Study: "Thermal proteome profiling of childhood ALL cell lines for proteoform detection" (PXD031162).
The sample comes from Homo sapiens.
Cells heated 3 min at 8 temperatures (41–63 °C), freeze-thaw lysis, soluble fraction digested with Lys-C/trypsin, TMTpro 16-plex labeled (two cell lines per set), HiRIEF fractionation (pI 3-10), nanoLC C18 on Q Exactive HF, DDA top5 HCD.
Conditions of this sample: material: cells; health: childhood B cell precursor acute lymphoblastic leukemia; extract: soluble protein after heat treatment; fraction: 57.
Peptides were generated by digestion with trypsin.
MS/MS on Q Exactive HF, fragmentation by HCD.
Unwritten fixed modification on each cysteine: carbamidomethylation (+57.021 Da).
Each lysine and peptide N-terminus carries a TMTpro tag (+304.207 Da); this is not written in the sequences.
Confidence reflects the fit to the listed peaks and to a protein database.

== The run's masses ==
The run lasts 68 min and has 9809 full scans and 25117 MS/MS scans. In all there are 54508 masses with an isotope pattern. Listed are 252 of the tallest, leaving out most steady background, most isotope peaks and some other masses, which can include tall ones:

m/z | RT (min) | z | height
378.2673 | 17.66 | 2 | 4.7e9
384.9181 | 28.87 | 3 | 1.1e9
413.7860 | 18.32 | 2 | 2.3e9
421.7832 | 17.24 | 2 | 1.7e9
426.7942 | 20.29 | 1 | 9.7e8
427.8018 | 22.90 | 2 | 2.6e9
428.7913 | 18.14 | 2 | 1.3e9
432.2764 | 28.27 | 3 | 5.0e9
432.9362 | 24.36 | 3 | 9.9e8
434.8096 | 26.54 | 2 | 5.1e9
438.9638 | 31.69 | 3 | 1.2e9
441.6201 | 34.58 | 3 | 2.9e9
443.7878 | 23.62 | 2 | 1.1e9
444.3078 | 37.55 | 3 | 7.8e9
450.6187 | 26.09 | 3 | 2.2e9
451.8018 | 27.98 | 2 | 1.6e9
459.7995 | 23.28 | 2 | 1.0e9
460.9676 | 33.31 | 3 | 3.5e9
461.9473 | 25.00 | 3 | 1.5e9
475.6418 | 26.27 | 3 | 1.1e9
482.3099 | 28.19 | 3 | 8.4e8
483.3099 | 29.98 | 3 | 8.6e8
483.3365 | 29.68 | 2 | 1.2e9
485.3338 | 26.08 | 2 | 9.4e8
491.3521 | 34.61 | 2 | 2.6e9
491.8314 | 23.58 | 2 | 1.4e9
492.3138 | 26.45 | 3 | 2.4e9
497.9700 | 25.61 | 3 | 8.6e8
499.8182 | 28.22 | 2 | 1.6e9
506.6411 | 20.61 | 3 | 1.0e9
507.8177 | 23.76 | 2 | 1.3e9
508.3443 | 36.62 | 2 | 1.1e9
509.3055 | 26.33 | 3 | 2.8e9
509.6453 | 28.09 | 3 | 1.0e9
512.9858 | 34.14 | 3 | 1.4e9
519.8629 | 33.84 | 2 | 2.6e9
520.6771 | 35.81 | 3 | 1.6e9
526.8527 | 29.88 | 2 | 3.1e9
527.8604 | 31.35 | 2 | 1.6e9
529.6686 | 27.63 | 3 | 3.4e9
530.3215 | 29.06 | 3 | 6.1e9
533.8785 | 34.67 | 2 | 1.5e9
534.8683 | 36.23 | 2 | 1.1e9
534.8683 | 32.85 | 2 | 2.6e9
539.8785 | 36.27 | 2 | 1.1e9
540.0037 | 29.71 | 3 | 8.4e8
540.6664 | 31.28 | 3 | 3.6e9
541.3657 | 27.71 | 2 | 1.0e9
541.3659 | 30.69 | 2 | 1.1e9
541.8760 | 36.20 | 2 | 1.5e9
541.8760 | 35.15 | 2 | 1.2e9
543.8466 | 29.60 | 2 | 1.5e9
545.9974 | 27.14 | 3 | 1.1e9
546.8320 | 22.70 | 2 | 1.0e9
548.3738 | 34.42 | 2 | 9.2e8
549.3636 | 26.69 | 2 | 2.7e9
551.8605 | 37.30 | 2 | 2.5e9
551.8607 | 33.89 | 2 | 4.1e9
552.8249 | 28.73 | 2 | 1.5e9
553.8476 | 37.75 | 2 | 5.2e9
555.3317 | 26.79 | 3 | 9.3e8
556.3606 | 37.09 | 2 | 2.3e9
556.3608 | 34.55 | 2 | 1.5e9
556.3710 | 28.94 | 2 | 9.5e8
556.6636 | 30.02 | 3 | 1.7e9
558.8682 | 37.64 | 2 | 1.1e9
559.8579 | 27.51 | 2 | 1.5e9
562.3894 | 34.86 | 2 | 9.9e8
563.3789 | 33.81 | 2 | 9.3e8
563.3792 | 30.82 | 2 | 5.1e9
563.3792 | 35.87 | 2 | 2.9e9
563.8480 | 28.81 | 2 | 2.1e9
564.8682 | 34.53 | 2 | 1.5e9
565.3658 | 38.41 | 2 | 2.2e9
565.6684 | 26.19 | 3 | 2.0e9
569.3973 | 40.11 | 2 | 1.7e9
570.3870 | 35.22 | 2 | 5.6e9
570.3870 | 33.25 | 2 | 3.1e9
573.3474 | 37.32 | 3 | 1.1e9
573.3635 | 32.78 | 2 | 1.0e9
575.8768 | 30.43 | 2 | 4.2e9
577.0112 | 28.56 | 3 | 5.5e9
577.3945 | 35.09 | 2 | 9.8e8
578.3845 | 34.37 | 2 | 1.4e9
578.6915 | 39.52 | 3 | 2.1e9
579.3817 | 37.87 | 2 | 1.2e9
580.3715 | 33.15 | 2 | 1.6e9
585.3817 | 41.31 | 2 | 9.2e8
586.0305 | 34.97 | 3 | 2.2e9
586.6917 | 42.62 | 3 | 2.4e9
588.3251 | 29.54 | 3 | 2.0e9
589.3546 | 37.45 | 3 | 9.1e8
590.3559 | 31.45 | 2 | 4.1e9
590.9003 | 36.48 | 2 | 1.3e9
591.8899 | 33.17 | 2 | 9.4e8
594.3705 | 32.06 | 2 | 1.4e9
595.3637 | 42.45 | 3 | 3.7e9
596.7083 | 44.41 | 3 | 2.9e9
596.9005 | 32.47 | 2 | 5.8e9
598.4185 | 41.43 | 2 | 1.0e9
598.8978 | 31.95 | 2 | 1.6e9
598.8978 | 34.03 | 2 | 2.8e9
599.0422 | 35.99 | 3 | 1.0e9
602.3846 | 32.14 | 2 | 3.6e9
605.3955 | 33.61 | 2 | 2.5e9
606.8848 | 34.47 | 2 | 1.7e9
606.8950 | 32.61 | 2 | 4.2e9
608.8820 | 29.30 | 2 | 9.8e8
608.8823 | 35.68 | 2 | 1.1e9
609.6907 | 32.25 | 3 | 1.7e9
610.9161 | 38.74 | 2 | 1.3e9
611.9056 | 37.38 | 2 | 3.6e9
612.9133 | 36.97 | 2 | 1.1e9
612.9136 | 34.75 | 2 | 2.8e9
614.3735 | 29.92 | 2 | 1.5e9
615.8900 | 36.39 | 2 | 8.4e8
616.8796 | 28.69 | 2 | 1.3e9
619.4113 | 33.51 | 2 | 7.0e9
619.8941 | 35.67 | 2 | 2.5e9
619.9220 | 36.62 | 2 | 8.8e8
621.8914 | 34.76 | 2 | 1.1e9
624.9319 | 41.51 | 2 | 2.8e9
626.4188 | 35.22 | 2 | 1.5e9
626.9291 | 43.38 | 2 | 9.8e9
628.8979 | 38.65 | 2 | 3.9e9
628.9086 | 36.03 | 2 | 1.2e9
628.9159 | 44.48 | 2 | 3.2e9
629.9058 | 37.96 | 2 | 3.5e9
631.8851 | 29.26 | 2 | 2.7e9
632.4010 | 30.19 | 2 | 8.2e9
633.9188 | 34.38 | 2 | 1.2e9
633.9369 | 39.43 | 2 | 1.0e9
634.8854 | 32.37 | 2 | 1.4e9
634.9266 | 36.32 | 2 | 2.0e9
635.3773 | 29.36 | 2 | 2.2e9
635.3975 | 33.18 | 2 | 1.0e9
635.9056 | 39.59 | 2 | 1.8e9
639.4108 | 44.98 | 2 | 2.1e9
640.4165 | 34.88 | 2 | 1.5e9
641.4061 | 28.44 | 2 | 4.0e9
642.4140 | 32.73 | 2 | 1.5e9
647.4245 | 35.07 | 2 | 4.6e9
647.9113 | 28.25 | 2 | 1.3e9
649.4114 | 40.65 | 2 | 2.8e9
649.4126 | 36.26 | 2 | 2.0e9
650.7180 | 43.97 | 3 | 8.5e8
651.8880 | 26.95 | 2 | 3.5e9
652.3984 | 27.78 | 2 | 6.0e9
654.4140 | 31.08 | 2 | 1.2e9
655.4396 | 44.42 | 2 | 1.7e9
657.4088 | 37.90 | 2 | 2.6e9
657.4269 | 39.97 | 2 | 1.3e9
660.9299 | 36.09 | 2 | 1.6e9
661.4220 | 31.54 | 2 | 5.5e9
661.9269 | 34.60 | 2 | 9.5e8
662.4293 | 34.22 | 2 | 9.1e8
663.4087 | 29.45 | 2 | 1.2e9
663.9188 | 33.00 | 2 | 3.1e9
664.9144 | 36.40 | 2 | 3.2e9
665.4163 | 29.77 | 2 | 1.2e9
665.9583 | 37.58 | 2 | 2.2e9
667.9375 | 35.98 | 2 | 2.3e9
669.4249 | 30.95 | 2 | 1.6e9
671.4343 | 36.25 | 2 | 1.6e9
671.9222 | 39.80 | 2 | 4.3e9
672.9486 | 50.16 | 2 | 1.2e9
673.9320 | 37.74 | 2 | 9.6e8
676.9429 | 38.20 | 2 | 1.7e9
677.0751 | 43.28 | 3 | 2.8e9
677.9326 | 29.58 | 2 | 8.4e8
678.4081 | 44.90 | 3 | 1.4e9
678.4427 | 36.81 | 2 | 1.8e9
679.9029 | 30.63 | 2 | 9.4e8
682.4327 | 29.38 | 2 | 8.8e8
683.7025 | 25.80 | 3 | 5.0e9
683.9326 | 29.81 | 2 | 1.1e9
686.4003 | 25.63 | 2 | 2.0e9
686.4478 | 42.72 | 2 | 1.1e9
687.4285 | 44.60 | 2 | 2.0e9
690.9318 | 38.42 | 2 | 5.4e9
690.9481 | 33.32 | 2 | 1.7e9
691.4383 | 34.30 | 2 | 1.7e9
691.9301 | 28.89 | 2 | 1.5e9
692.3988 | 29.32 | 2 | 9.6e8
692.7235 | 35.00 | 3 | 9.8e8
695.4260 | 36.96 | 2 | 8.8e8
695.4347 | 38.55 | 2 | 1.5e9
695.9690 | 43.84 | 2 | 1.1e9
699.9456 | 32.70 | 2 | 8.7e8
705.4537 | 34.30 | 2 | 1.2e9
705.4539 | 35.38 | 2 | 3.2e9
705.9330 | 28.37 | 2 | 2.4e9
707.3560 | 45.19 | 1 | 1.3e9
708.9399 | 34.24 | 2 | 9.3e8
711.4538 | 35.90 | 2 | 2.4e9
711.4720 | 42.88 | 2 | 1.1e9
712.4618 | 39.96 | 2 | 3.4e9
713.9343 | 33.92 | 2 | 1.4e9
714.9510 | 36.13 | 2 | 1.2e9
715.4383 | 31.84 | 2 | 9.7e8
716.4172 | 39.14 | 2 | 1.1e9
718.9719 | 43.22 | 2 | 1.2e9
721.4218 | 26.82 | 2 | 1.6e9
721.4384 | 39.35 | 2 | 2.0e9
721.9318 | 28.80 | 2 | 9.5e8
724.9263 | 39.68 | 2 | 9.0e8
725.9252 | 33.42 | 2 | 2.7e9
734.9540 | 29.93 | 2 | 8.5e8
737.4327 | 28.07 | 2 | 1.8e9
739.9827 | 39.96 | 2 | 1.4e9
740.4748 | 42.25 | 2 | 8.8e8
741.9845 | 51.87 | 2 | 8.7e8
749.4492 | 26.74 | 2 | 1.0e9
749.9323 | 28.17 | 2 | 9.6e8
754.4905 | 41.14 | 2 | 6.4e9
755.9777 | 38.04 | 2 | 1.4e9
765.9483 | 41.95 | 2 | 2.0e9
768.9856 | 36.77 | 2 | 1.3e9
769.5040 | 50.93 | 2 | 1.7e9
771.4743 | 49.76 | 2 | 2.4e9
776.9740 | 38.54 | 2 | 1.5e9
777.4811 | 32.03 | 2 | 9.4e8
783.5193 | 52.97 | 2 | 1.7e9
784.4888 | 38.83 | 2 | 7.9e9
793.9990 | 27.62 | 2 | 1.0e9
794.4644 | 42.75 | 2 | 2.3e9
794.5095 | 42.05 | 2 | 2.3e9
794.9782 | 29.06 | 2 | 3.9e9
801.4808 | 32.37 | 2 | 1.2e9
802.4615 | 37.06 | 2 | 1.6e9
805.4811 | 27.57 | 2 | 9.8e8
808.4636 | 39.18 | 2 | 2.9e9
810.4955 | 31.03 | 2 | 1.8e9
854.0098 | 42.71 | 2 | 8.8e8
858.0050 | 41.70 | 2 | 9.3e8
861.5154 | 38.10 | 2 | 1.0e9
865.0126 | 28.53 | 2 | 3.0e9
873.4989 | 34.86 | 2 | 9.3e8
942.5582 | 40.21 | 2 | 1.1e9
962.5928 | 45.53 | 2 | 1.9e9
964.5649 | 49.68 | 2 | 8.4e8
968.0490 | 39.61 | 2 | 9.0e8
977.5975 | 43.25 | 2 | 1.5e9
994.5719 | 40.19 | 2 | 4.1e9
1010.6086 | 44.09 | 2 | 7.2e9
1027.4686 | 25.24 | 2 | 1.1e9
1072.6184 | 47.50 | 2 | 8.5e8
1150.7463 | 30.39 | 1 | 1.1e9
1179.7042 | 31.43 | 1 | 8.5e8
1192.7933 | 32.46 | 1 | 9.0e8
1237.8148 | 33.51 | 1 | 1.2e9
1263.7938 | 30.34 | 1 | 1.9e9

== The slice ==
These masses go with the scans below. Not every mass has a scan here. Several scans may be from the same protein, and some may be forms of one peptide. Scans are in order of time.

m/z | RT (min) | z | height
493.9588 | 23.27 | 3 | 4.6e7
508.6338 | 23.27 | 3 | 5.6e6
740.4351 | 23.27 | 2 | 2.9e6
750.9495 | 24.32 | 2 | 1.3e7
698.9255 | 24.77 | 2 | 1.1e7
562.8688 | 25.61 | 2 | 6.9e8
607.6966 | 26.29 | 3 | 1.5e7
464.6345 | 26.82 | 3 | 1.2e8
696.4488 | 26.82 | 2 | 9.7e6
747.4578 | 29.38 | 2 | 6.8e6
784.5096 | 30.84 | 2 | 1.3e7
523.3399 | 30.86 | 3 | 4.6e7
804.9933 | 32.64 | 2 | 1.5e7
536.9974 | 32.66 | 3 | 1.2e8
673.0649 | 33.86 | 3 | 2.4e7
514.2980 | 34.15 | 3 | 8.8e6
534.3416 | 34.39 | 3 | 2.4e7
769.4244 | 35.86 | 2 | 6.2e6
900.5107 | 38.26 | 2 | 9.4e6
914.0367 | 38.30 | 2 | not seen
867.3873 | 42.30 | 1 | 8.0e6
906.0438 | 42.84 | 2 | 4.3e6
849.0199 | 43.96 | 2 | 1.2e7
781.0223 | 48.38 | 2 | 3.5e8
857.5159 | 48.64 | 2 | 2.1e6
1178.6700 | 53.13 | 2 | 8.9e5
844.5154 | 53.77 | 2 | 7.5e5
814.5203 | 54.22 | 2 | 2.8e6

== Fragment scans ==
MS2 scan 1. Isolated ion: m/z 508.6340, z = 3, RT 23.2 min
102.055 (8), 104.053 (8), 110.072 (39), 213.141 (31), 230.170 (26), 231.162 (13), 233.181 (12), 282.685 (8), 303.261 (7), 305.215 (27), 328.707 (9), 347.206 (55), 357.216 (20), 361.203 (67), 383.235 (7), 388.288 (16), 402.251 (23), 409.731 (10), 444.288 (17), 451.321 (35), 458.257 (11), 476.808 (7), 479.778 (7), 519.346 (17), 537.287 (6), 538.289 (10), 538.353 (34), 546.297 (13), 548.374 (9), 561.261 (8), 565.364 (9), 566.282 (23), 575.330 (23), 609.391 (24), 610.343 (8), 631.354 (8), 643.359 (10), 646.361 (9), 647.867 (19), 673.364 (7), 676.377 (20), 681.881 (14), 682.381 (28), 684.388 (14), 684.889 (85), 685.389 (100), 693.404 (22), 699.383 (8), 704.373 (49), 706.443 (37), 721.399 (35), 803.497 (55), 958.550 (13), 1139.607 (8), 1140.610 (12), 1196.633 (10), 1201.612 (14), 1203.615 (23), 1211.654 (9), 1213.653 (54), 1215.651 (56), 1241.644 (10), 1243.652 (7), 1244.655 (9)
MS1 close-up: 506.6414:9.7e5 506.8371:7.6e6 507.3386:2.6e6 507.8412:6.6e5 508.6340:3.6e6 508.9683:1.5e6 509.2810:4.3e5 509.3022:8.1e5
Marked peaks: b3(2+) at 361.20 | y5 at 803.50 | b3-17 at 704.37 | y4 at 706.44 | y1 at 451.32 | b3 at 721.40 | y2 at 538.35 | intact tag at 305.22 | y3 at 609.39 | y5(2+) at 402.25 | b2-17 at 575.33 | a3 at 693.40 | b1(2+) at 231.16 | b5(2+) at 458.26 | b4(2+) at 409.73 | imm M at 104.05 | imm E at 102.06 | b7(2+) at 537.29
Rank 1: RMEPPASK
How sure: very strong

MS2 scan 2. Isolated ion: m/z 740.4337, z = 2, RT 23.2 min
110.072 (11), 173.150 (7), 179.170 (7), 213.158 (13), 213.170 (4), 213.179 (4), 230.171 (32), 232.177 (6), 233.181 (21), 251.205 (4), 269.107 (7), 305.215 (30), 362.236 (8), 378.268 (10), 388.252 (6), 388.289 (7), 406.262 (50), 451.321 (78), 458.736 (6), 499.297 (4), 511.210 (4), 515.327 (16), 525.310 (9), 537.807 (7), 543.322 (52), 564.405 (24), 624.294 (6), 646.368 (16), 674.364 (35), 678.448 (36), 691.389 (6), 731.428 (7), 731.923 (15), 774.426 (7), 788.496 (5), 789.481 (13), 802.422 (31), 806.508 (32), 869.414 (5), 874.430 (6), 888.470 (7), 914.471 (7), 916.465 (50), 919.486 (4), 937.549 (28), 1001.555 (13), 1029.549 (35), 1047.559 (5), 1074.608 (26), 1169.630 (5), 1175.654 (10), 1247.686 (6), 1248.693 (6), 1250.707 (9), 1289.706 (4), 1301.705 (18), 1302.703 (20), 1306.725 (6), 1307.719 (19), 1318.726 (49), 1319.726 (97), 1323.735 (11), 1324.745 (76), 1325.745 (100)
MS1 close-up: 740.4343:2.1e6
Marked peaks: y1 at 451.32 | b2 at 543.32 | b1 at 406.26 | b5 at 916.47 | y3 at 678.45 | b3 at 674.36 | b6 at 1029.55 | y4 at 806.51 | b4 at 802.42 | intact tag at 305.22 | y5 at 937.55 | y6 at 1074.61 | y2 at 564.41 | a2 at 515.33 | a3 at 646.37 | p-17(2+) at 731.92 | y4-17 at 789.48 | a6 at 1001.56 | imm H at 110.07 | a1 at 378.27 | b2-18 at 525.31 | a5 at 888.47 | y6(2+) at 537.81 | a4 at 774.43 | p-18(2+) at 731.43 | int HM at 269.11 | b5(2+) at 458.74 | y4-18 at 788.50 | int HMQN at 511.21
Rank 1: THMQNIK
How sure: very strong

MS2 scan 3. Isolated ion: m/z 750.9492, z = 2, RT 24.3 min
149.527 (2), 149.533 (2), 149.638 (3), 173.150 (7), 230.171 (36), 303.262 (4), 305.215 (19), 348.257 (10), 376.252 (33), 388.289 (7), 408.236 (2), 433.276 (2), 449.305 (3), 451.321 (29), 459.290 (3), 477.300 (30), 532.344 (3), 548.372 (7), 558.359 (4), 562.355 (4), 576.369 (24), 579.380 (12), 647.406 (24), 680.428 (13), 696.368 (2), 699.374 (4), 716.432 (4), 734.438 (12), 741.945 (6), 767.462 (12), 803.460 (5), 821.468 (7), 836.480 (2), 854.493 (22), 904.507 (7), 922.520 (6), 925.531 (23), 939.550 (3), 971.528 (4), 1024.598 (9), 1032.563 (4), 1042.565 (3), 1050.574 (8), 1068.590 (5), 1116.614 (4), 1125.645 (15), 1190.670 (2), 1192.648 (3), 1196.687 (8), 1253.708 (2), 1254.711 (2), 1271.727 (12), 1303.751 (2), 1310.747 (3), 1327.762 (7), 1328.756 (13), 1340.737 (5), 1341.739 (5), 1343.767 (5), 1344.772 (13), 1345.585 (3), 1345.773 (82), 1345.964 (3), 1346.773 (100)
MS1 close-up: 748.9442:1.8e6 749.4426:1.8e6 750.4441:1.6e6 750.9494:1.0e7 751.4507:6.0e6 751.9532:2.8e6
Marked peaks: b1 at 376.25 | b2 at 477.30 | y1 at 451.32 | b3 at 576.37 | b4 at 647.41 | y6 at 925.53 | y5 at 854.49 | intact tag at 305.22 | y8 at 1125.65 | y3 at 680.43 | y2 at 579.38 | y4 at 767.46 | b5 at 734.44 | a1 at 348.26 | y7 at 1024.60 | b8 at 1050.57 | a3 at 548.37 | b7-18 at 904.51 | b6 at 821.47 | b7 at 922.52 | p-18(2+) at 741.95 | b6-18 at 803.46 | b3-18 at 558.36 | b8-18 at 1032.56 | b5-18 at 716.43 | y2-17 at 562.36 | a2 at 449.31 | b2-18 at 459.29 | y5-18 at 836.48
Rank 1: ATVASSTQK
How sure: very strong

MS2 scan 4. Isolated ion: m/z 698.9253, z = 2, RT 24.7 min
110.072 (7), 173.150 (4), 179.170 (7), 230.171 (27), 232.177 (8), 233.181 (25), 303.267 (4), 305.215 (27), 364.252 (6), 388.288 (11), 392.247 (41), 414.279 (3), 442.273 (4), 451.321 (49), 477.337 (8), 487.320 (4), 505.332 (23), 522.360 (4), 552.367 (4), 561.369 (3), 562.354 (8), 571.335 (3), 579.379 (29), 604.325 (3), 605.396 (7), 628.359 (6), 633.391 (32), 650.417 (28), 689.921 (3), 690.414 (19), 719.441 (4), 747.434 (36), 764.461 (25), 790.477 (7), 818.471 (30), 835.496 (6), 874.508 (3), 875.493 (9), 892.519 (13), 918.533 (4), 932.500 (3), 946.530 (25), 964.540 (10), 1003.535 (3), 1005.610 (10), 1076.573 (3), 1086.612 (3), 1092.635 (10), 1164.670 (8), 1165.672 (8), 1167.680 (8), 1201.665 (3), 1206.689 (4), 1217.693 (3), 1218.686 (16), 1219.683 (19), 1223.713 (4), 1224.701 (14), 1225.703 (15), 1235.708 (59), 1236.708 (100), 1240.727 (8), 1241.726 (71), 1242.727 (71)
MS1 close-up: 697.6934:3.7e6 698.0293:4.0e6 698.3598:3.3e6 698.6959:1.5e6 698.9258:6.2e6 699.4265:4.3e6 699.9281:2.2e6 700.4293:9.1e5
Marked peaks: y1 at 451.32 | b1 at 392.25 | b4 at 747.43 | b3 at 633.39 | b5 at 818.47 | y2 at 579.38 | y3 at 650.42 | intact tag at 305.22 | y4 at 764.46 | b6 at 946.53 | b2 at 505.33 | p-17(2+) at 690.41 | y5 at 892.52 | y6 at 1005.61 | y5-17 at 875.49 | a2 at 477.34 | y2-17 at 562.35 | a3 at 605.40 | a5 at 790.48 | a1 at 364.25 | a6 at 918.53 | a4 at 719.44 | b2-18 at 487.32 | p-18(2+) at 689.92 | y2-18 at 561.37
Rank 1: SLQNAQK
How sure: very strong

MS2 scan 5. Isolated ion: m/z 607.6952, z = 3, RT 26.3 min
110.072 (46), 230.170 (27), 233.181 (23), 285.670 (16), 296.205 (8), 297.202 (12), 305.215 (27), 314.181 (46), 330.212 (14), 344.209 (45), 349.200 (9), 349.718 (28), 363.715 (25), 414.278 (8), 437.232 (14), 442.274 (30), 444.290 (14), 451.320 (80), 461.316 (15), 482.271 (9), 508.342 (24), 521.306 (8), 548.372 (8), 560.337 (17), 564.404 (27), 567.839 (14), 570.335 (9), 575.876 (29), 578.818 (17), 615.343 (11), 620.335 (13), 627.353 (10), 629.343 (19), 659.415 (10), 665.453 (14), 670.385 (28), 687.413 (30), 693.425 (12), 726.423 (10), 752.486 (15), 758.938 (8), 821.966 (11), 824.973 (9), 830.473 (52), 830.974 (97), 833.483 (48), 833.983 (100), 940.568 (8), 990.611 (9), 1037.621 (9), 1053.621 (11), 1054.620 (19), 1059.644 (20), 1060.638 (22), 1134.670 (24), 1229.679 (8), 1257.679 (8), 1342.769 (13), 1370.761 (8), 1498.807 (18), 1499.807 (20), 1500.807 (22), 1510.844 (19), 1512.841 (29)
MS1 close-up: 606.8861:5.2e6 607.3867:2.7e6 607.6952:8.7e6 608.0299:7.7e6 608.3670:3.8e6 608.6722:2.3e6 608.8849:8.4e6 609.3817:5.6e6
Marked peaks: y1 at 451.32 | b3(2+) at 344.21 | b3 at 687.41 | b3-17 at 670.39 | intact tag at 305.22 | y2 at 564.40 | y8 at 1134.67 | b9(2+) at 629.34 | b8(2+) at 578.82 | y4 at 752.49 | b1 at 461.32 | y3 at 665.45 | y8(2+) at 567.84 | a10 at 1342.77 | b9-18(2+) at 620.34 | a3 at 659.42 | y7 at 1037.62 | b10 at 1370.76 | b9 at 1257.68 | y6 at 940.57 | a9 at 1229.68
Rank 1: RPEPPSTSTLK
How sure: very strong

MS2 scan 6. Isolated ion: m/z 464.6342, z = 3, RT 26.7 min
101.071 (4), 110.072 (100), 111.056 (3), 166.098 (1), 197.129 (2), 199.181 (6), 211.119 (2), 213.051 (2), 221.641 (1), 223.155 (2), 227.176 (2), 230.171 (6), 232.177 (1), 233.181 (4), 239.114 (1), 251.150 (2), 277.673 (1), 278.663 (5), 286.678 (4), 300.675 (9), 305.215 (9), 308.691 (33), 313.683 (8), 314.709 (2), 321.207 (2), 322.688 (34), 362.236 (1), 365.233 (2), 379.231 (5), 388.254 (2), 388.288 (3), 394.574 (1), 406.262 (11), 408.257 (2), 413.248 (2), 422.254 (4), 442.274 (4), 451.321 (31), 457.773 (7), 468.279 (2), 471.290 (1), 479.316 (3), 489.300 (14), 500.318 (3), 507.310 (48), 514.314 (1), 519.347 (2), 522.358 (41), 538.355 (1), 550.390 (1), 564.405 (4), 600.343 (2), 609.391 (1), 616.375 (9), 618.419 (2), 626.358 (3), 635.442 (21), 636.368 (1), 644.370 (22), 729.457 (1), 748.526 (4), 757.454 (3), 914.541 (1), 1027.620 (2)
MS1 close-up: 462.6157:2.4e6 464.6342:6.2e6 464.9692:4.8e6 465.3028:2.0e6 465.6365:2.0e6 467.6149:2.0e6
Marked peaks: imm H at 110.07 | b2 at 507.31 | y2 at 522.36 | b3(2+) at 322.69 | y1 at 451.32 | b3 at 644.37 | y3 at 635.44 | b2-18 at 489.30 | b1 at 406.26 | intact tag at 305.22 | a3 at 616.38 | b3-18(2+) at 313.68 | int LI-28 at 199.18 | b4(2+) at 379.23 | y4 at 748.53 | a2 at 479.32 | b3-18 at 626.36 | b4 at 757.45 | int TH-28 at 211.12 | y3-17 at 618.42 | int HL-28 at 223.16 | int HL at 251.15 | int LI at 227.18 | int TH at 239.11 | b6(2+) at 471.29 | a4 at 729.46
Rank 1: TTHLIAK
How sure: very strong

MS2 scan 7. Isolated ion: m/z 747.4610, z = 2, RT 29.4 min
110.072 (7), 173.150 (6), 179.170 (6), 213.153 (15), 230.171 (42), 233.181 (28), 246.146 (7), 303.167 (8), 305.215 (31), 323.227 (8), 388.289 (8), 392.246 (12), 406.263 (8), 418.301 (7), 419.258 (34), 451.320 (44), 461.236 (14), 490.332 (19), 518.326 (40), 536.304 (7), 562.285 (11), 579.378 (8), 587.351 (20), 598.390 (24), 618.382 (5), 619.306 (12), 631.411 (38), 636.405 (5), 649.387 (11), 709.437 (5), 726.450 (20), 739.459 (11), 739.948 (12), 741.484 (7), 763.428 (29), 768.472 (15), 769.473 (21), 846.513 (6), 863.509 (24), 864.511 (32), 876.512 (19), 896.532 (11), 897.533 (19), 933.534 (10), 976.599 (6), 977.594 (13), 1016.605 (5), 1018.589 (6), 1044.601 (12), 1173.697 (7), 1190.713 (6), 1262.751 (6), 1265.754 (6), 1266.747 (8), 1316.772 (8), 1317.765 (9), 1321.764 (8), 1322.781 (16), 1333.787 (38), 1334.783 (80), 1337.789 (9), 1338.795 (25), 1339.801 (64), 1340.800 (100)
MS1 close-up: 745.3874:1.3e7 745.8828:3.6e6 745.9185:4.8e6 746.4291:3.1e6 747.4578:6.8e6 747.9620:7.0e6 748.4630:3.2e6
Marked peaks: y1 at 451.32 | b2 at 518.33 | b3 at 631.41 | b1 at 419.26 | intact tag at 305.22 | y2 at 598.39 | y4 at 863.51 | y3 at 726.45 | a2 at 490.33 | b4 at 768.47 | b5 at 896.53 | imm H at 110.07 | y5 at 976.60
Rank 1: NVIHQFK
How sure: very strong

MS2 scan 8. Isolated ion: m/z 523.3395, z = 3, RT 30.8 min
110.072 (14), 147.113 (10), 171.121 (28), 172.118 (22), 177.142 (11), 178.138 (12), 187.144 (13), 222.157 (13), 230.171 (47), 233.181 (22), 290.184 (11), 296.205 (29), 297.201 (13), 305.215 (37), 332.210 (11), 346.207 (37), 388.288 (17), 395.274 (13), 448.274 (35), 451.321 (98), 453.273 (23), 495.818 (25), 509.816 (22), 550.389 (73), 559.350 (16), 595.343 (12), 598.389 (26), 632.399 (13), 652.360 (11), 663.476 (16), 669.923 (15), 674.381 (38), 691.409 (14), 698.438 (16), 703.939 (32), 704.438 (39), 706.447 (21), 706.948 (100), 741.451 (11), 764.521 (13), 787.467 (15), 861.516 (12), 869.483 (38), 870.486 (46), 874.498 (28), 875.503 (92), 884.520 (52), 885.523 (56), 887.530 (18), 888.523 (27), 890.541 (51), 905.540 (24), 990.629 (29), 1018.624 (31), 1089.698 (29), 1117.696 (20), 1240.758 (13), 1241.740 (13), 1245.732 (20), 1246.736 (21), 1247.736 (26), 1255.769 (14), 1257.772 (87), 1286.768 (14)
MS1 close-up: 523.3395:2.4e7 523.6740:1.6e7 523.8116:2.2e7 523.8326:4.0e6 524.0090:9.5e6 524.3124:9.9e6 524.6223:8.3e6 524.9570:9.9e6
Marked peaks: y1 at 451.32 | y2 at 550.39 | b3-17 at 674.38 | b3(2+) at 346.21 | intact tag at 305.22 | b6 at 1018.62 | a6 at 990.63 | a7 at 1089.70 | b5 at 905.54 | b5(2+) at 453.27 | b6(2+) at 509.82 | b7 at 1117.70 | b5-18 at 887.53 | y3 at 663.48 | b7(2+) at 559.35 | b4-17 at 787.47 | b3 at 691.41 | y4 at 764.52
Rank 1: RTEITIVK
How sure: very strong

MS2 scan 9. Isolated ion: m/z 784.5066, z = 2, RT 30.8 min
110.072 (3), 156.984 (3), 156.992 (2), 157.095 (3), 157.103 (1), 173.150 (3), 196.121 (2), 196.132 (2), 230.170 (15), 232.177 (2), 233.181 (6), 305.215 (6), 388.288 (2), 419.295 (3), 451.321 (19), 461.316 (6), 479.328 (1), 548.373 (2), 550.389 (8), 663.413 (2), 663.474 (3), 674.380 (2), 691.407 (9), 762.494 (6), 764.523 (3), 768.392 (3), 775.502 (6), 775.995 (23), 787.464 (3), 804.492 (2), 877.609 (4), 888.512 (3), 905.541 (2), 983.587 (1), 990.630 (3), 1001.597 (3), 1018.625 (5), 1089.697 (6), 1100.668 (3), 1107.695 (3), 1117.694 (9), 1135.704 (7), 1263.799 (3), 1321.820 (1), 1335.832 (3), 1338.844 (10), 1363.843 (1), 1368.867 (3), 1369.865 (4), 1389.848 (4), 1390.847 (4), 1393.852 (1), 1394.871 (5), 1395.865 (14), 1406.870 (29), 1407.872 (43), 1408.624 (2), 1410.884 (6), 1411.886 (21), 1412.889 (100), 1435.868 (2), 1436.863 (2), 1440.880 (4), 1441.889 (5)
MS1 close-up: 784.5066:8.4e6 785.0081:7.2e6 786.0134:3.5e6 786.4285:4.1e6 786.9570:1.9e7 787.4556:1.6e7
The same neutral mass as scan 8, at another charge and at about the same time. Recurring here: that scan's b3, b5, b6, b7, y1, y2, y3 and y4.
Marked peaks: p-17(2+) at 776.00 | y1 at 451.32 | b7 at 1117.69 | b3 at 691.41 | y2 at 550.39 | intact tag at 305.22 | b1 at 461.32 | a7 at 1089.70 | p-18(2+) at 775.50 | b6 at 1018.63 | y5 at 877.61 | y4 at 764.52 | y7 at 1107.70 | b5-17 at 888.51 | y3 at 663.47 | b7-17 at 1100.67 | a6 at 990.63 | b6-17 at 1001.60 | b4-17 at 787.46 | b5 at 905.54 | b3-17 at 674.38 | a3 at 663.41 | b4 at 804.49
Rank 1: RTEITIVK
How sure: very strong

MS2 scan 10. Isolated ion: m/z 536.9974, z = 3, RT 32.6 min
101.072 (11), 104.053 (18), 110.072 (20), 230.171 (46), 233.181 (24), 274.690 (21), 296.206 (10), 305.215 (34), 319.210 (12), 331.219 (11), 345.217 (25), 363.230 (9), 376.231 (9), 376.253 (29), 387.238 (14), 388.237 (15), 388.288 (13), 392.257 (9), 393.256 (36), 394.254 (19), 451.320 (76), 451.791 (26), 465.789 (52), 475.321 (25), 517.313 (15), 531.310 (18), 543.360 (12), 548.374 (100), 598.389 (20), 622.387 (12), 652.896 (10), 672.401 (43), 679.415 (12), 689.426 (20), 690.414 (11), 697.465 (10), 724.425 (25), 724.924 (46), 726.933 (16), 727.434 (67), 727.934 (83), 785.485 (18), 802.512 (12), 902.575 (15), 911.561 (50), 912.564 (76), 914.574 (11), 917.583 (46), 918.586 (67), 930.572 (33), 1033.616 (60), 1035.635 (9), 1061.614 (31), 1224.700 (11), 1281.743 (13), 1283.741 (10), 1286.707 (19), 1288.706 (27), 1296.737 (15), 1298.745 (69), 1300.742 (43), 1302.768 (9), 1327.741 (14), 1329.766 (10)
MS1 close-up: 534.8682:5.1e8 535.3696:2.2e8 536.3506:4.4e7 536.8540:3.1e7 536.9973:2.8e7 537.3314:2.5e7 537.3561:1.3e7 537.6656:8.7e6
Marked peaks: y2 at 548.37 | b5-18 at 912.56 | y1 at 451.32 | a6 at 1033.62 | b5(2+) at 465.79 | b3-17 at 672.40 | intact tag at 305.22 | b5 at 930.57 | b6 at 1061.61 | b3(2+) at 345.22 | y2(2+) at 274.69 | b3 at 689.43 | imm M at 104.05 | b4-17 at 785.49 | b6(2+) at 531.31 | a5 at 902.58 | y3 at 679.42 | b2-17 at 543.36 | b4 at 802.51 | imm Q at 101.07
Rank 1: RVEIQMPK
How sure: very strong

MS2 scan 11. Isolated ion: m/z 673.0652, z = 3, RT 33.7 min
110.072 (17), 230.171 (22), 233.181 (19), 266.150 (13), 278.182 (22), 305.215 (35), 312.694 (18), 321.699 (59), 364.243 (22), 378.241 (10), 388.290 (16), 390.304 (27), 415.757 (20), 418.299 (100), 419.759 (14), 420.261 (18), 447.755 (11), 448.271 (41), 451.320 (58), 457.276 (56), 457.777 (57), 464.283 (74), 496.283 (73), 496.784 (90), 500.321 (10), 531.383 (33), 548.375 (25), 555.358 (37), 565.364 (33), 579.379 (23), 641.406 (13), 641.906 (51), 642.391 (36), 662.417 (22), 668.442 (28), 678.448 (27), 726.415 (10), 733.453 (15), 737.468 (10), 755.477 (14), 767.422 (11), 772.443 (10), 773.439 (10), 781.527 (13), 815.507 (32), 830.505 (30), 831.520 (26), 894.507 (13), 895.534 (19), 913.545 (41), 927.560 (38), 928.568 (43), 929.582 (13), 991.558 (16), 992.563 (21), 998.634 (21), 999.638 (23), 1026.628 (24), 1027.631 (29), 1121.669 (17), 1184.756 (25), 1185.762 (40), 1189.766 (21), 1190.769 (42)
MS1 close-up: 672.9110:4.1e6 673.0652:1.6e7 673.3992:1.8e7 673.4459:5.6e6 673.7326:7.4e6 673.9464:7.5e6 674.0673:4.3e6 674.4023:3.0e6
Marked peaks: b1 at 418.30 | y6(2+) iso1 at 496.78 | y6-64(2+) at 464.28 | y6(2+) at 496.28 | b3(2+) at 321.70 | y1 at 451.32 | b6(2+) iso1 at 457.78 | b6(2+) at 457.28 | y6-64 iso1 at 928.57 | b6 at 913.55 | b6-18(2+) at 448.27 | y6-64 at 927.56 | b2 at 555.36 | b3 at 642.39 | intact tag at 305.22 | y5-64 at 830.51 | b7 iso1 at 1027.63 | a1 at 390.30 | b7 at 1026.63 | y2 at 579.38 | a7 iso1 at 999.64 | b2(2+) at 278.18 | y3-64 at 662.42 | a7 at 998.63 | y5-64(2+) at 415.76 | b6-18 at 895.53 | b3-18(2+) at 312.69 | imm H at 110.07 | y6 at 991.56 | y4-64 at 733.45 | b4 at 755.48 | b5-18(2+) at 419.76 | y5 at 894.51 | int PPA at 266.15 | y5(2+) at 447.76 | y3 at 726.42 | b4-18 at 737.47 | b4(2+) at 378.24
Rank 1: IHSITGLPPAM(ox)QK
How sure: very strong

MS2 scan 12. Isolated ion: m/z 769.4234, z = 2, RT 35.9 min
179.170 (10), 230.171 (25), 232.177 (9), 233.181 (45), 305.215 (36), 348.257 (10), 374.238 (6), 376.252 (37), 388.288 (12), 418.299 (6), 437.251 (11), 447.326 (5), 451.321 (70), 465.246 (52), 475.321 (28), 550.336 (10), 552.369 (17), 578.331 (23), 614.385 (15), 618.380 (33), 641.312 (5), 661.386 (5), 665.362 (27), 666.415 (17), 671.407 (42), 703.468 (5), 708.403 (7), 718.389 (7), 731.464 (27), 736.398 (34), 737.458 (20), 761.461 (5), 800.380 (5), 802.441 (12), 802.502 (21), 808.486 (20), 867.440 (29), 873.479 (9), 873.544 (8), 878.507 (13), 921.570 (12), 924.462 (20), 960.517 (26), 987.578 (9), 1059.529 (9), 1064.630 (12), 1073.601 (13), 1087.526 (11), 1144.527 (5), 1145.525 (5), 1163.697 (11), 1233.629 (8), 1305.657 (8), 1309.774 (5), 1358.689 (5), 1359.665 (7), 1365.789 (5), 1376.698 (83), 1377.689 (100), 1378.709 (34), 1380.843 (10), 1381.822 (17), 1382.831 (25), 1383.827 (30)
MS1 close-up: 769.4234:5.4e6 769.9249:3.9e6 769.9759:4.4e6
Marked peaks: y1 at 451.32 | b1 at 465.25 | y3 at 671.41 | intact tag at 305.22 | b4 at 736.40 | b5 at 867.44 | b3 at 665.36 | y6 at 960.52 | b2 at 578.33 | b6 at 924.46 | y2 at 614.39 | y7 at 1073.60 | y4 at 802.44 | b7 at 1087.53 | a2 at 550.34 | y5 at 873.48 | a7 at 1059.53 | a4 at 708.40 | b4-18 at 718.39
Rank 1: CISAMGYK
How sure: very strong

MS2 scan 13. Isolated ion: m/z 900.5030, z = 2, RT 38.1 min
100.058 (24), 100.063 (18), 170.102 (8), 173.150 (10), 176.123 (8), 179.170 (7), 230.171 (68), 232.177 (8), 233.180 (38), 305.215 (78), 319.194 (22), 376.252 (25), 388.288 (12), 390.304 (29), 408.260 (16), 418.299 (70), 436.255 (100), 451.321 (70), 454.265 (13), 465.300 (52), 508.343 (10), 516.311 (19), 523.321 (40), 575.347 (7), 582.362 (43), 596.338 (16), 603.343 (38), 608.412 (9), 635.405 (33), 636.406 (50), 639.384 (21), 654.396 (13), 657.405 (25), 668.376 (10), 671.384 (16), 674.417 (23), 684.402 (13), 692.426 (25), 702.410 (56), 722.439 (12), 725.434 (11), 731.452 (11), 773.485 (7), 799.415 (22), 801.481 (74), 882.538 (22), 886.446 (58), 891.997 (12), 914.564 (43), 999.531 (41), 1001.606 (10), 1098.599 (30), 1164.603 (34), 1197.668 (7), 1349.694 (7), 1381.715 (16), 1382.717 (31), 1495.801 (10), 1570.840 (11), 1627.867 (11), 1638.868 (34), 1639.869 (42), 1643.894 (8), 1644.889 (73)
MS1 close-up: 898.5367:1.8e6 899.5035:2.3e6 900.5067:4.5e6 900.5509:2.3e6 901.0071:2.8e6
Marked peaks: intact tag at 305.22 | b5 at 801.48 | y1 at 451.32 | y5 at 886.45 | b4 at 702.41 | y2 at 582.36 | b6 at 914.56 | y6 at 999.53 | b3 at 603.34 | y7 at 1098.60 | a4 at 674.42 | y4 at 799.42 | y3 at 639.38 | b2 at 516.31 | y10-17 at 1381.72 | b4-18 at 684.40 | p-17(2+) at 892.00 | b7 at 1001.61 | a3 at 575.35 | y8 at 1197.67 | b10 at 1349.69 | a5 at 773.49
Rank 1: PNSVVISCGMK
How sure: very strong

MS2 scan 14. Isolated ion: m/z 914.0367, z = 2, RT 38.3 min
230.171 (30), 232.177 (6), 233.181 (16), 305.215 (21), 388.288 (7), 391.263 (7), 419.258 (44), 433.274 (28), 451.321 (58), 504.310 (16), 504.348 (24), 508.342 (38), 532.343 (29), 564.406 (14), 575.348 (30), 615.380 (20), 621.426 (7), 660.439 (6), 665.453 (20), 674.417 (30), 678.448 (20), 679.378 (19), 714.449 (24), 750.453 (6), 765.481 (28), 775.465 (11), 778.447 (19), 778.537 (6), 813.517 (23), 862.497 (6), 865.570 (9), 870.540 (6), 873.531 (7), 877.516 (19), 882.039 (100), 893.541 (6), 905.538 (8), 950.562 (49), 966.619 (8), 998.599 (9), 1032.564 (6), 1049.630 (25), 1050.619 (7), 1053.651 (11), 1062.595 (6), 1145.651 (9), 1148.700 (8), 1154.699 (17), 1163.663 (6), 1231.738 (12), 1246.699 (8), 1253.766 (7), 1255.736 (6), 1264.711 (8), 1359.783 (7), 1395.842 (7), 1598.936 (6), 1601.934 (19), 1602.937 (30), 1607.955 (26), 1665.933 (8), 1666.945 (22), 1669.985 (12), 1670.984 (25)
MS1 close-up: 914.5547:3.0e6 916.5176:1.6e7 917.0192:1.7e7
Marked peaks: p-64(2+) at 882.04 | y1 at 451.32 | y7 at 950.56 | b1 at 419.26 | y2 at 508.34 | b2 at 532.34 | y5 at 765.48 | y8 at 1049.63 | a2 at 504.35 | b4-64 at 714.45 | b5-64 at 813.52 | intact tag at 305.22 | b3-64 at 615.38 | y4 at 678.45 | b4 at 778.45 | b5 at 877.52 | b3 at 679.38 | y10-64 at 1231.74 | b7-64 at 998.60 | y9 at 1148.70 | y3 at 621.43 | a1 at 391.26 | y4-18 at 660.44 | b6-64 at 870.54 | y6 at 893.54 | b7 at 1062.60 | b10-64 at 1255.74 | a4 at 750.45
Rank 1: NIM(ox)VVGQSGLGK
How sure: very strong

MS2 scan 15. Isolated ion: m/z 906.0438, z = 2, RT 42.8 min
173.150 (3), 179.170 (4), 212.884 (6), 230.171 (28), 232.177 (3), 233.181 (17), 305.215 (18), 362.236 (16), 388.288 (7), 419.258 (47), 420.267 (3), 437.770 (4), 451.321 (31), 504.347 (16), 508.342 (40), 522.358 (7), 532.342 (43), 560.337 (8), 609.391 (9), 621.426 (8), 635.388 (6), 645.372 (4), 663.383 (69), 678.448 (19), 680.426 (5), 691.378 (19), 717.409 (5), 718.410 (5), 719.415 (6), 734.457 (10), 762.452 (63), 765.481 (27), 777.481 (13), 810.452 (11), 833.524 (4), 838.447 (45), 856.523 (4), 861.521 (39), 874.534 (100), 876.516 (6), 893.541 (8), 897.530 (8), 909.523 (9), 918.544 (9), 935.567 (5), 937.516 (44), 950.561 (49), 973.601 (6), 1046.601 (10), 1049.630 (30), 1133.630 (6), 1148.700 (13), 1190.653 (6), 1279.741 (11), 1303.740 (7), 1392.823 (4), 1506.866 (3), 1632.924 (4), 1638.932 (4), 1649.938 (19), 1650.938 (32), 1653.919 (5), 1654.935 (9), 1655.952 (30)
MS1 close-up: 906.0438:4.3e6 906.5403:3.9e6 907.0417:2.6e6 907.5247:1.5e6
Relative to scan 14, the neutral mass is about 15.99 Da lighter. Recurring here: scan 14's y2, y3, y4, y5, y6, y7, y8 and y9. Moved by the same mass: scan 14's b3 to 663.38, b4 to 762.45, b5 to 861.52, b7 to 1046.60.
Marked peaks: b3 at 663.38 | b4 at 762.45 | y7 at 950.56 | b1 at 419.26 | b2 at 532.34 | y2 at 508.34 | b5 at 861.52 | y1 at 451.32 | y8 at 1049.63 | y5 at 765.48 | y4 at 678.45 | intact tag at 305.22 | a2 at 504.35 | y9 at 1148.70 | y10 at 1279.74 | b7 at 1046.60 | a4 at 734.46 | b6 at 918.54 | y3 at 621.43 | p-17(2+) at 897.53 | y6 at 893.54 | b10 at 1303.74 | a3 at 635.39 | b9 at 1190.65 | b8 at 1133.63 | y6-17 at 876.52 | a5 at 833.52 | b3-18 at 645.37 | y11 at 1392.82
Rank 1: NIMVVGQSGLGK
How sure: very strong

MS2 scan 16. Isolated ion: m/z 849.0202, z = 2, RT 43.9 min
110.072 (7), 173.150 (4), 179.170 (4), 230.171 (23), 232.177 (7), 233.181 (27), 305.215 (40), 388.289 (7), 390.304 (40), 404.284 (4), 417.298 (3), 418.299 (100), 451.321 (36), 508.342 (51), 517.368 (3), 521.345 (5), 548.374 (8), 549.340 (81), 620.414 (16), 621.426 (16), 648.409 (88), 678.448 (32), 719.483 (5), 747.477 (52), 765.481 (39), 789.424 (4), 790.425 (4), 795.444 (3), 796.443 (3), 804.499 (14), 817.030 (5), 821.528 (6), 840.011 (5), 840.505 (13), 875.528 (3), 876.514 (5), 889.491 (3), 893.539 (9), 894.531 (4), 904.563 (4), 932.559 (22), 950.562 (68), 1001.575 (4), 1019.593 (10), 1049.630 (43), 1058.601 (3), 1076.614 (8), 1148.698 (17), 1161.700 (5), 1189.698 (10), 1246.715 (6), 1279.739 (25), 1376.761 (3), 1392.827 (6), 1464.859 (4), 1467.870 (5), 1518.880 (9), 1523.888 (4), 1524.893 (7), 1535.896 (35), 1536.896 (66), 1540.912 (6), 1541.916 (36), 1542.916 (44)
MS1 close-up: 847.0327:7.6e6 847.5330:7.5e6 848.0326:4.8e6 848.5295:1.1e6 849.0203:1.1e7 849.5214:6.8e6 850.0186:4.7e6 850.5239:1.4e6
Against scan 15, the neutral mass is about 114.05 Da lighter. Shared peaks include that scan's y3, y4, y5, y6, y7, y8, y9 and y10. Moved by the same mass: scan 15's b2 to 418.30 (b1 here), b3 to 549.34 (b2 here), b4 to 648.41 (b3 here), b5 to 747.48 (b4 here), b6 to 804.50 (b5 here).
Marked peaks: b1 at 418.30 | b3 at 648.41 | b2 at 549.34 | y7 at 950.56 | b4 at 747.48 | y2 at 508.34 | y8 at 1049.63 | a1 at 390.30 | intact tag at 305.22 | y5 at 765.48 | y1 at 451.32 | y4 at 678.45 | y10 at 1279.74 | b6 at 932.56 | y9 at 1148.70 | a3 at 620.41 | y3 at 621.43 | b5 at 804.50 | p-17(2+) at 840.51 | b7 at 1019.59 | b9 at 1189.70 | y6 at 893.54 | b8 at 1076.61 | b10 at 1246.72 | a4 at 719.48 | y6-17 at 876.51 | a9 at 1161.70 | p-18(2+) at 840.01 | a2 at 521.35 | b7-18 at 1001.58 | a6 at 904.56 | b8-18 at 1058.60 | y6-18 at 875.53
Rank 1: IMVVGQSGLGK
How sure: very strong

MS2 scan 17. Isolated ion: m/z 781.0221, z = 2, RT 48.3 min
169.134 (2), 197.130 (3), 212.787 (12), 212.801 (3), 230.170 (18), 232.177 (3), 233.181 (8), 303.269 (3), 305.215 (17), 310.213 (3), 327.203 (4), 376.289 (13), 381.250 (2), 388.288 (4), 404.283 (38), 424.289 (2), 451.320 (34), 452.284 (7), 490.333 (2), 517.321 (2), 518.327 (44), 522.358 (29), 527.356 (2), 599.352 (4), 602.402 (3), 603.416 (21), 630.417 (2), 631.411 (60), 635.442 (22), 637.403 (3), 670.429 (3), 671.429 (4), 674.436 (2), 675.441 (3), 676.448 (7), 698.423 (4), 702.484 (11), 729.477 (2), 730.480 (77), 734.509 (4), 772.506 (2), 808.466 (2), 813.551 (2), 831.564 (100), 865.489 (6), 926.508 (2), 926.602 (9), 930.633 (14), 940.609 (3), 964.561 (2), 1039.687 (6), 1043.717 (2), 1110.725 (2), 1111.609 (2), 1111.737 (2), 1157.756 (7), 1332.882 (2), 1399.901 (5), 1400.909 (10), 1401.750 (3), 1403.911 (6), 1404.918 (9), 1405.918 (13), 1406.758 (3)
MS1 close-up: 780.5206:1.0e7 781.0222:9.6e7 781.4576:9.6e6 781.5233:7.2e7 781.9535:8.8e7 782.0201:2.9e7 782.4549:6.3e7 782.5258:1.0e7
Marked peaks: y5 at 831.56 | b4 at 730.48 | b3 at 631.41 | b2 at 518.33 | b1 at 404.28 | y1 at 451.32 | y2 at 522.36 | y3 at 635.44 | a3 at 603.42 | intact tag at 305.22 | y6 at 930.63 | a1 at 376.29 | a4 at 702.48 | b6 at 926.60 | y8 at 1157.76 | b7 at 1039.69 | y4 at 734.51 | int NIV at 327.20 | int IVP at 310.21 | int VP at 197.13 | int PVIA at 381.25 | int VP-28 at 169.13 | b8 iso1 at 1111.74 | a2 at 490.33 | y7 at 1043.72 | b8 at 1110.73 | p-17(2+) at 772.51
Rank 1: VNIVPVIAK
How sure: very strong

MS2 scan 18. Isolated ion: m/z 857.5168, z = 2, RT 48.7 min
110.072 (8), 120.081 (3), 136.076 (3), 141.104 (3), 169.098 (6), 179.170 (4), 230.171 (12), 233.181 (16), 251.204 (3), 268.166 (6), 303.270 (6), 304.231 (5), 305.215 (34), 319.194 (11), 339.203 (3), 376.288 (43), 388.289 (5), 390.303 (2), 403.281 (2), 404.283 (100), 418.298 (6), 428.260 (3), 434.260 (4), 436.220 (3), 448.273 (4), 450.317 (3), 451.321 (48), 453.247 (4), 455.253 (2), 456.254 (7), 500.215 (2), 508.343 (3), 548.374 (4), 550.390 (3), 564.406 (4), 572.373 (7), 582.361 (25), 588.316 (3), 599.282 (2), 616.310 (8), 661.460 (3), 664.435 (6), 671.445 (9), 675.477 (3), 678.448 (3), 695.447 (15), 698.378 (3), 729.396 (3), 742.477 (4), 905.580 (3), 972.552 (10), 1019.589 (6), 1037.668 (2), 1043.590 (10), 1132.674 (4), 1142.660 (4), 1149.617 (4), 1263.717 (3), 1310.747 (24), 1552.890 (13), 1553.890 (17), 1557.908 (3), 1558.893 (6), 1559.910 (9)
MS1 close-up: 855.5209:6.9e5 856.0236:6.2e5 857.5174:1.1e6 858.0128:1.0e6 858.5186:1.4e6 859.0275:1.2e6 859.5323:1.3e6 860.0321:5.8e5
Marked peaks: b1 at 404.28 | y1 at 451.32 | a1 at 376.29 | intact tag at 305.22 | y2 at 582.36 | y9 at 1310.75 | y3 at 695.45 | y5 at 972.55 | y6 at 1043.59 | b4 at 671.45 | int PAVANY at 616.31 | b3 at 572.37 | b7 at 1019.59 | int PAV at 268.17 | int PA at 169.10 | b5 at 742.48 | y7 at 1142.66 | int PAVAN at 453.25 | b8 at 1132.67 | b9 at 1263.72 | int PAVA at 339.20 | imm Y at 136.08 | int PA-28 at 141.10
Rank 1: VPAVANYIMK
How sure: very strong

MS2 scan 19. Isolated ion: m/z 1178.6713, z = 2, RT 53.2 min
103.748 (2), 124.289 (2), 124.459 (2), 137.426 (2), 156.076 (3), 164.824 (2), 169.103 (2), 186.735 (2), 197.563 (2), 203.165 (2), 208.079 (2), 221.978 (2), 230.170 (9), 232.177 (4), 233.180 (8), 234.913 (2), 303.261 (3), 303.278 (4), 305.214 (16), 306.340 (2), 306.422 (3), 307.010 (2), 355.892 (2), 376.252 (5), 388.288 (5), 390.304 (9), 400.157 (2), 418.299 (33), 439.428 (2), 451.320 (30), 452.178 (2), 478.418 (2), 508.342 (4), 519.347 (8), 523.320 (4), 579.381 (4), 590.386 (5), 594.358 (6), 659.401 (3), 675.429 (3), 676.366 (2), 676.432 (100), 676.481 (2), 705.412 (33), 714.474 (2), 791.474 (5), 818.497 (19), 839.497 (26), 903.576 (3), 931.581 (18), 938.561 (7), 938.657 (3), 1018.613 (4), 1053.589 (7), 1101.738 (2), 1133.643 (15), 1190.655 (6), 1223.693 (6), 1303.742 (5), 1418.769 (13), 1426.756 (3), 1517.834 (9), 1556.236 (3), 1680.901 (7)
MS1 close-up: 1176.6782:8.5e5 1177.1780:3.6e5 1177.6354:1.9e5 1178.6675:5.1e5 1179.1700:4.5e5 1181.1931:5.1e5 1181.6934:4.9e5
Marked peaks: y3 at 676.43 | b4 at 705.41 | b1 at 418.30 | y1 at 451.32 | y4 at 839.50 | b5 at 818.50 | b6 at 931.58 | intact tag at 305.21 | b8 at 1133.64 | b11 at 1418.77 | a1 at 390.30 | b12 at 1517.83 | b2 at 519.35 | y6 at 1053.59 | y5 at 938.56 | b13 at 1680.90 | b9 at 1190.66 | y8 at 1223.69 | b3 at 590.39 | b10 at 1303.74 | y2 at 579.38 | b7 at 1018.61 | y3-17 at 659.40
Rank 1: ITADLLSN(deam)GIDVYPQK
How sure: very strong

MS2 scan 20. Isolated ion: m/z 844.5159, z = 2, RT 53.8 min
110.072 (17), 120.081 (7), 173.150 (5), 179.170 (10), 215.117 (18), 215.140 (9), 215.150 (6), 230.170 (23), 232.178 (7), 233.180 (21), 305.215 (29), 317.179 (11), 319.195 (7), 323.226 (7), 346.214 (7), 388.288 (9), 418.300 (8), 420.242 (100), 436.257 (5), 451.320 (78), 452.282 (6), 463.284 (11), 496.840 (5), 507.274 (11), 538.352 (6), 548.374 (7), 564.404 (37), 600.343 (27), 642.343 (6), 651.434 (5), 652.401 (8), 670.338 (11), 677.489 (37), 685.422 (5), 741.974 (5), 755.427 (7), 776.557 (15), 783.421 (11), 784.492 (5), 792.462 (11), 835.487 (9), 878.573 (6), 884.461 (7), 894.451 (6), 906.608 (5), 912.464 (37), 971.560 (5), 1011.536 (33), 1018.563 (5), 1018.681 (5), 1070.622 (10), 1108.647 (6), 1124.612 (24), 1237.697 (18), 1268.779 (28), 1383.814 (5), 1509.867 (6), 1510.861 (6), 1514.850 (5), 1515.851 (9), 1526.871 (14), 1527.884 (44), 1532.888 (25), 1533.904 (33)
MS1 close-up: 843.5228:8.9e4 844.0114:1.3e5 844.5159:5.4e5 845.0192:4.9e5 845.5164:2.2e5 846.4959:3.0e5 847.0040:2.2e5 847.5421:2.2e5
Marked peaks: b1 at 420.24 | y1 at 451.32 | b5 at 912.46 | y3 at 677.49 | y2 at 564.40 | b6 at 1011.54 | intact tag at 305.22 | y8 at 1268.78 | b7 at 1124.61 | b8 at 1237.70 | y4 at 776.56 | b3 at 670.34 | b2 at 507.27 | b4 at 783.42 | a4 at 755.43 | b5-18 at 894.45 | a3 at 642.34 | y6 at 1018.68
Rank 1: N(deam)SYLEVLLK
How sure: very strong

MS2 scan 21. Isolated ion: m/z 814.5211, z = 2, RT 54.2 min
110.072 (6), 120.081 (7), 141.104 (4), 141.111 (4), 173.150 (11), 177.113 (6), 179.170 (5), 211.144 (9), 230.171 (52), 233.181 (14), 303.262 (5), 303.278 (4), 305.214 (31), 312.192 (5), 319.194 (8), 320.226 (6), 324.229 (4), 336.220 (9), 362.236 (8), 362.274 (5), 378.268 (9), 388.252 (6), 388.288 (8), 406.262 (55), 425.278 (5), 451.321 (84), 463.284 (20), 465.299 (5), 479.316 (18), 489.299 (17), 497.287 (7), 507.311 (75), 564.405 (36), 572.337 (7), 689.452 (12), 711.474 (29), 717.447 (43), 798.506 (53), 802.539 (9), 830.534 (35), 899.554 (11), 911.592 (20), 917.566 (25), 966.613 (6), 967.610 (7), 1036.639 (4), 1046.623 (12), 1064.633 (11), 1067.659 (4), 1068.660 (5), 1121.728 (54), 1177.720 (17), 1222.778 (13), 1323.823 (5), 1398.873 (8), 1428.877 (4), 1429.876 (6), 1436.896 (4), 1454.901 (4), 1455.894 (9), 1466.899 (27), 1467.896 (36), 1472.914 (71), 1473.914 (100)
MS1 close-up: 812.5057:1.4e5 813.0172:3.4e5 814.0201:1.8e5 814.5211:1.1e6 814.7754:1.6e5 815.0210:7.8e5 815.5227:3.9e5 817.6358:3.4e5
Marked peaks: y1 at 451.32 | b2 at 507.31 | b1 at 406.26 | y7 at 1121.73 | y4 at 798.51 | b4 at 717.45 | y2 at 564.41 | b5 at 830.53 | intact tag at 305.21 | y3 at 711.47 | b6 at 917.57 | y5 at 911.59 | a2 at 479.32 | b8 at 1177.72 | b2-18 at 489.30 | y8 at 1222.78 | b7-18 at 1046.62 | a4 at 689.45 | b7 at 1064.63 | b6-18 at 899.55 | a1 at 378.27 | int PL at 211.14 | a5 at 802.54 | imm F at 120.08 | int TPL at 312.19 | int TPLL at 425.28 | a7 at 1036.64 | int PLL at 324.23
Rank 1: TTPLLSFLK
How sure: very strong

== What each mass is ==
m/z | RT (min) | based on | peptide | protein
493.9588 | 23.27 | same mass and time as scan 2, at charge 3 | THMQNIK | SEPTIN9
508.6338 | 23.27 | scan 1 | RMEPPASK | SEPTIN9
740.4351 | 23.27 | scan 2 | THMQNIK | SEPTIN9
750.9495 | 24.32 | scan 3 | ATVASSTQK | SEPTIN9
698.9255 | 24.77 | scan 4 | SLQNAQK | SMC1A
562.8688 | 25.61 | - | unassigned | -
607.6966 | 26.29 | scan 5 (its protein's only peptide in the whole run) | RPEPPSTSTLK | RAD18 (rests on one peptide)
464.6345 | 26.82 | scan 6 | TTHLIAK | PSMD12
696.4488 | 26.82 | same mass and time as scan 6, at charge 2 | TTHLIAK | PSMD12
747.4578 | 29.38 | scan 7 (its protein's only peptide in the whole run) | NVIHQFK | RSBN1 (rests on one peptide)
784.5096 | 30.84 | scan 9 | RTEITIVK | SEPTIN9
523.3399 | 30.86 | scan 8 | RTEITIVK | SEPTIN9
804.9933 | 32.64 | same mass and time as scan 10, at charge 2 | RVEIQMPK | SEPTIN9
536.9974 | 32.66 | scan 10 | RVEIQMPK | SEPTIN9
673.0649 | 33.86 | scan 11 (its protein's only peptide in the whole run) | IHSITGLPPAM(ox)QK | UBFD1 (rests on one peptide)
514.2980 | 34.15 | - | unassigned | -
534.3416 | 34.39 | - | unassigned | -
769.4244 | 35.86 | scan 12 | CISAMGYK | LPXN
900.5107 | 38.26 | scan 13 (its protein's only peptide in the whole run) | PNSVVISCGMK | DRG2 (rests on one peptide)
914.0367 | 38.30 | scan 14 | NIM(ox)VVGQSGLGK | SEPTIN9 (or a close relative)
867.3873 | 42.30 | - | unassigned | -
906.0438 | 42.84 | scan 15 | NIMVVGQSGLGK | SEPTIN9 (or a close relative)
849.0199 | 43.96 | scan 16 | IMVVGQSGLGK | SEPTIN9 (or a close relative)
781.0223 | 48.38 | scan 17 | VNIVPVIAK | SEPTIN9 (or a close relative)
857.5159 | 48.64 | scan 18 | VPAVANYIMK | ADNP
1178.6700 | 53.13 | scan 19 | ITADLLSN(deam)GIDVYPQK | SEPTIN9
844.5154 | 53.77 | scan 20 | N(deam)SYLEVLLK | PDIA6
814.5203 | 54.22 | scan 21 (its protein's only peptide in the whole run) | TTPLLSFLK | UPF3B (rests on one peptide)

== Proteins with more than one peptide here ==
- Scans 1, 2, 3, 8, 9, 10, 14, 15, 16, 17 and 19: 9 peptides of Septin-9 (SEPTIN9, Q9UHD8). These scans cover residues 54-62, 149-156, 164-171, 187-194, 300-311, 437-445, 461-476 and 543-549 of its 586 residues. 3 of the peptides could also come from a close relative.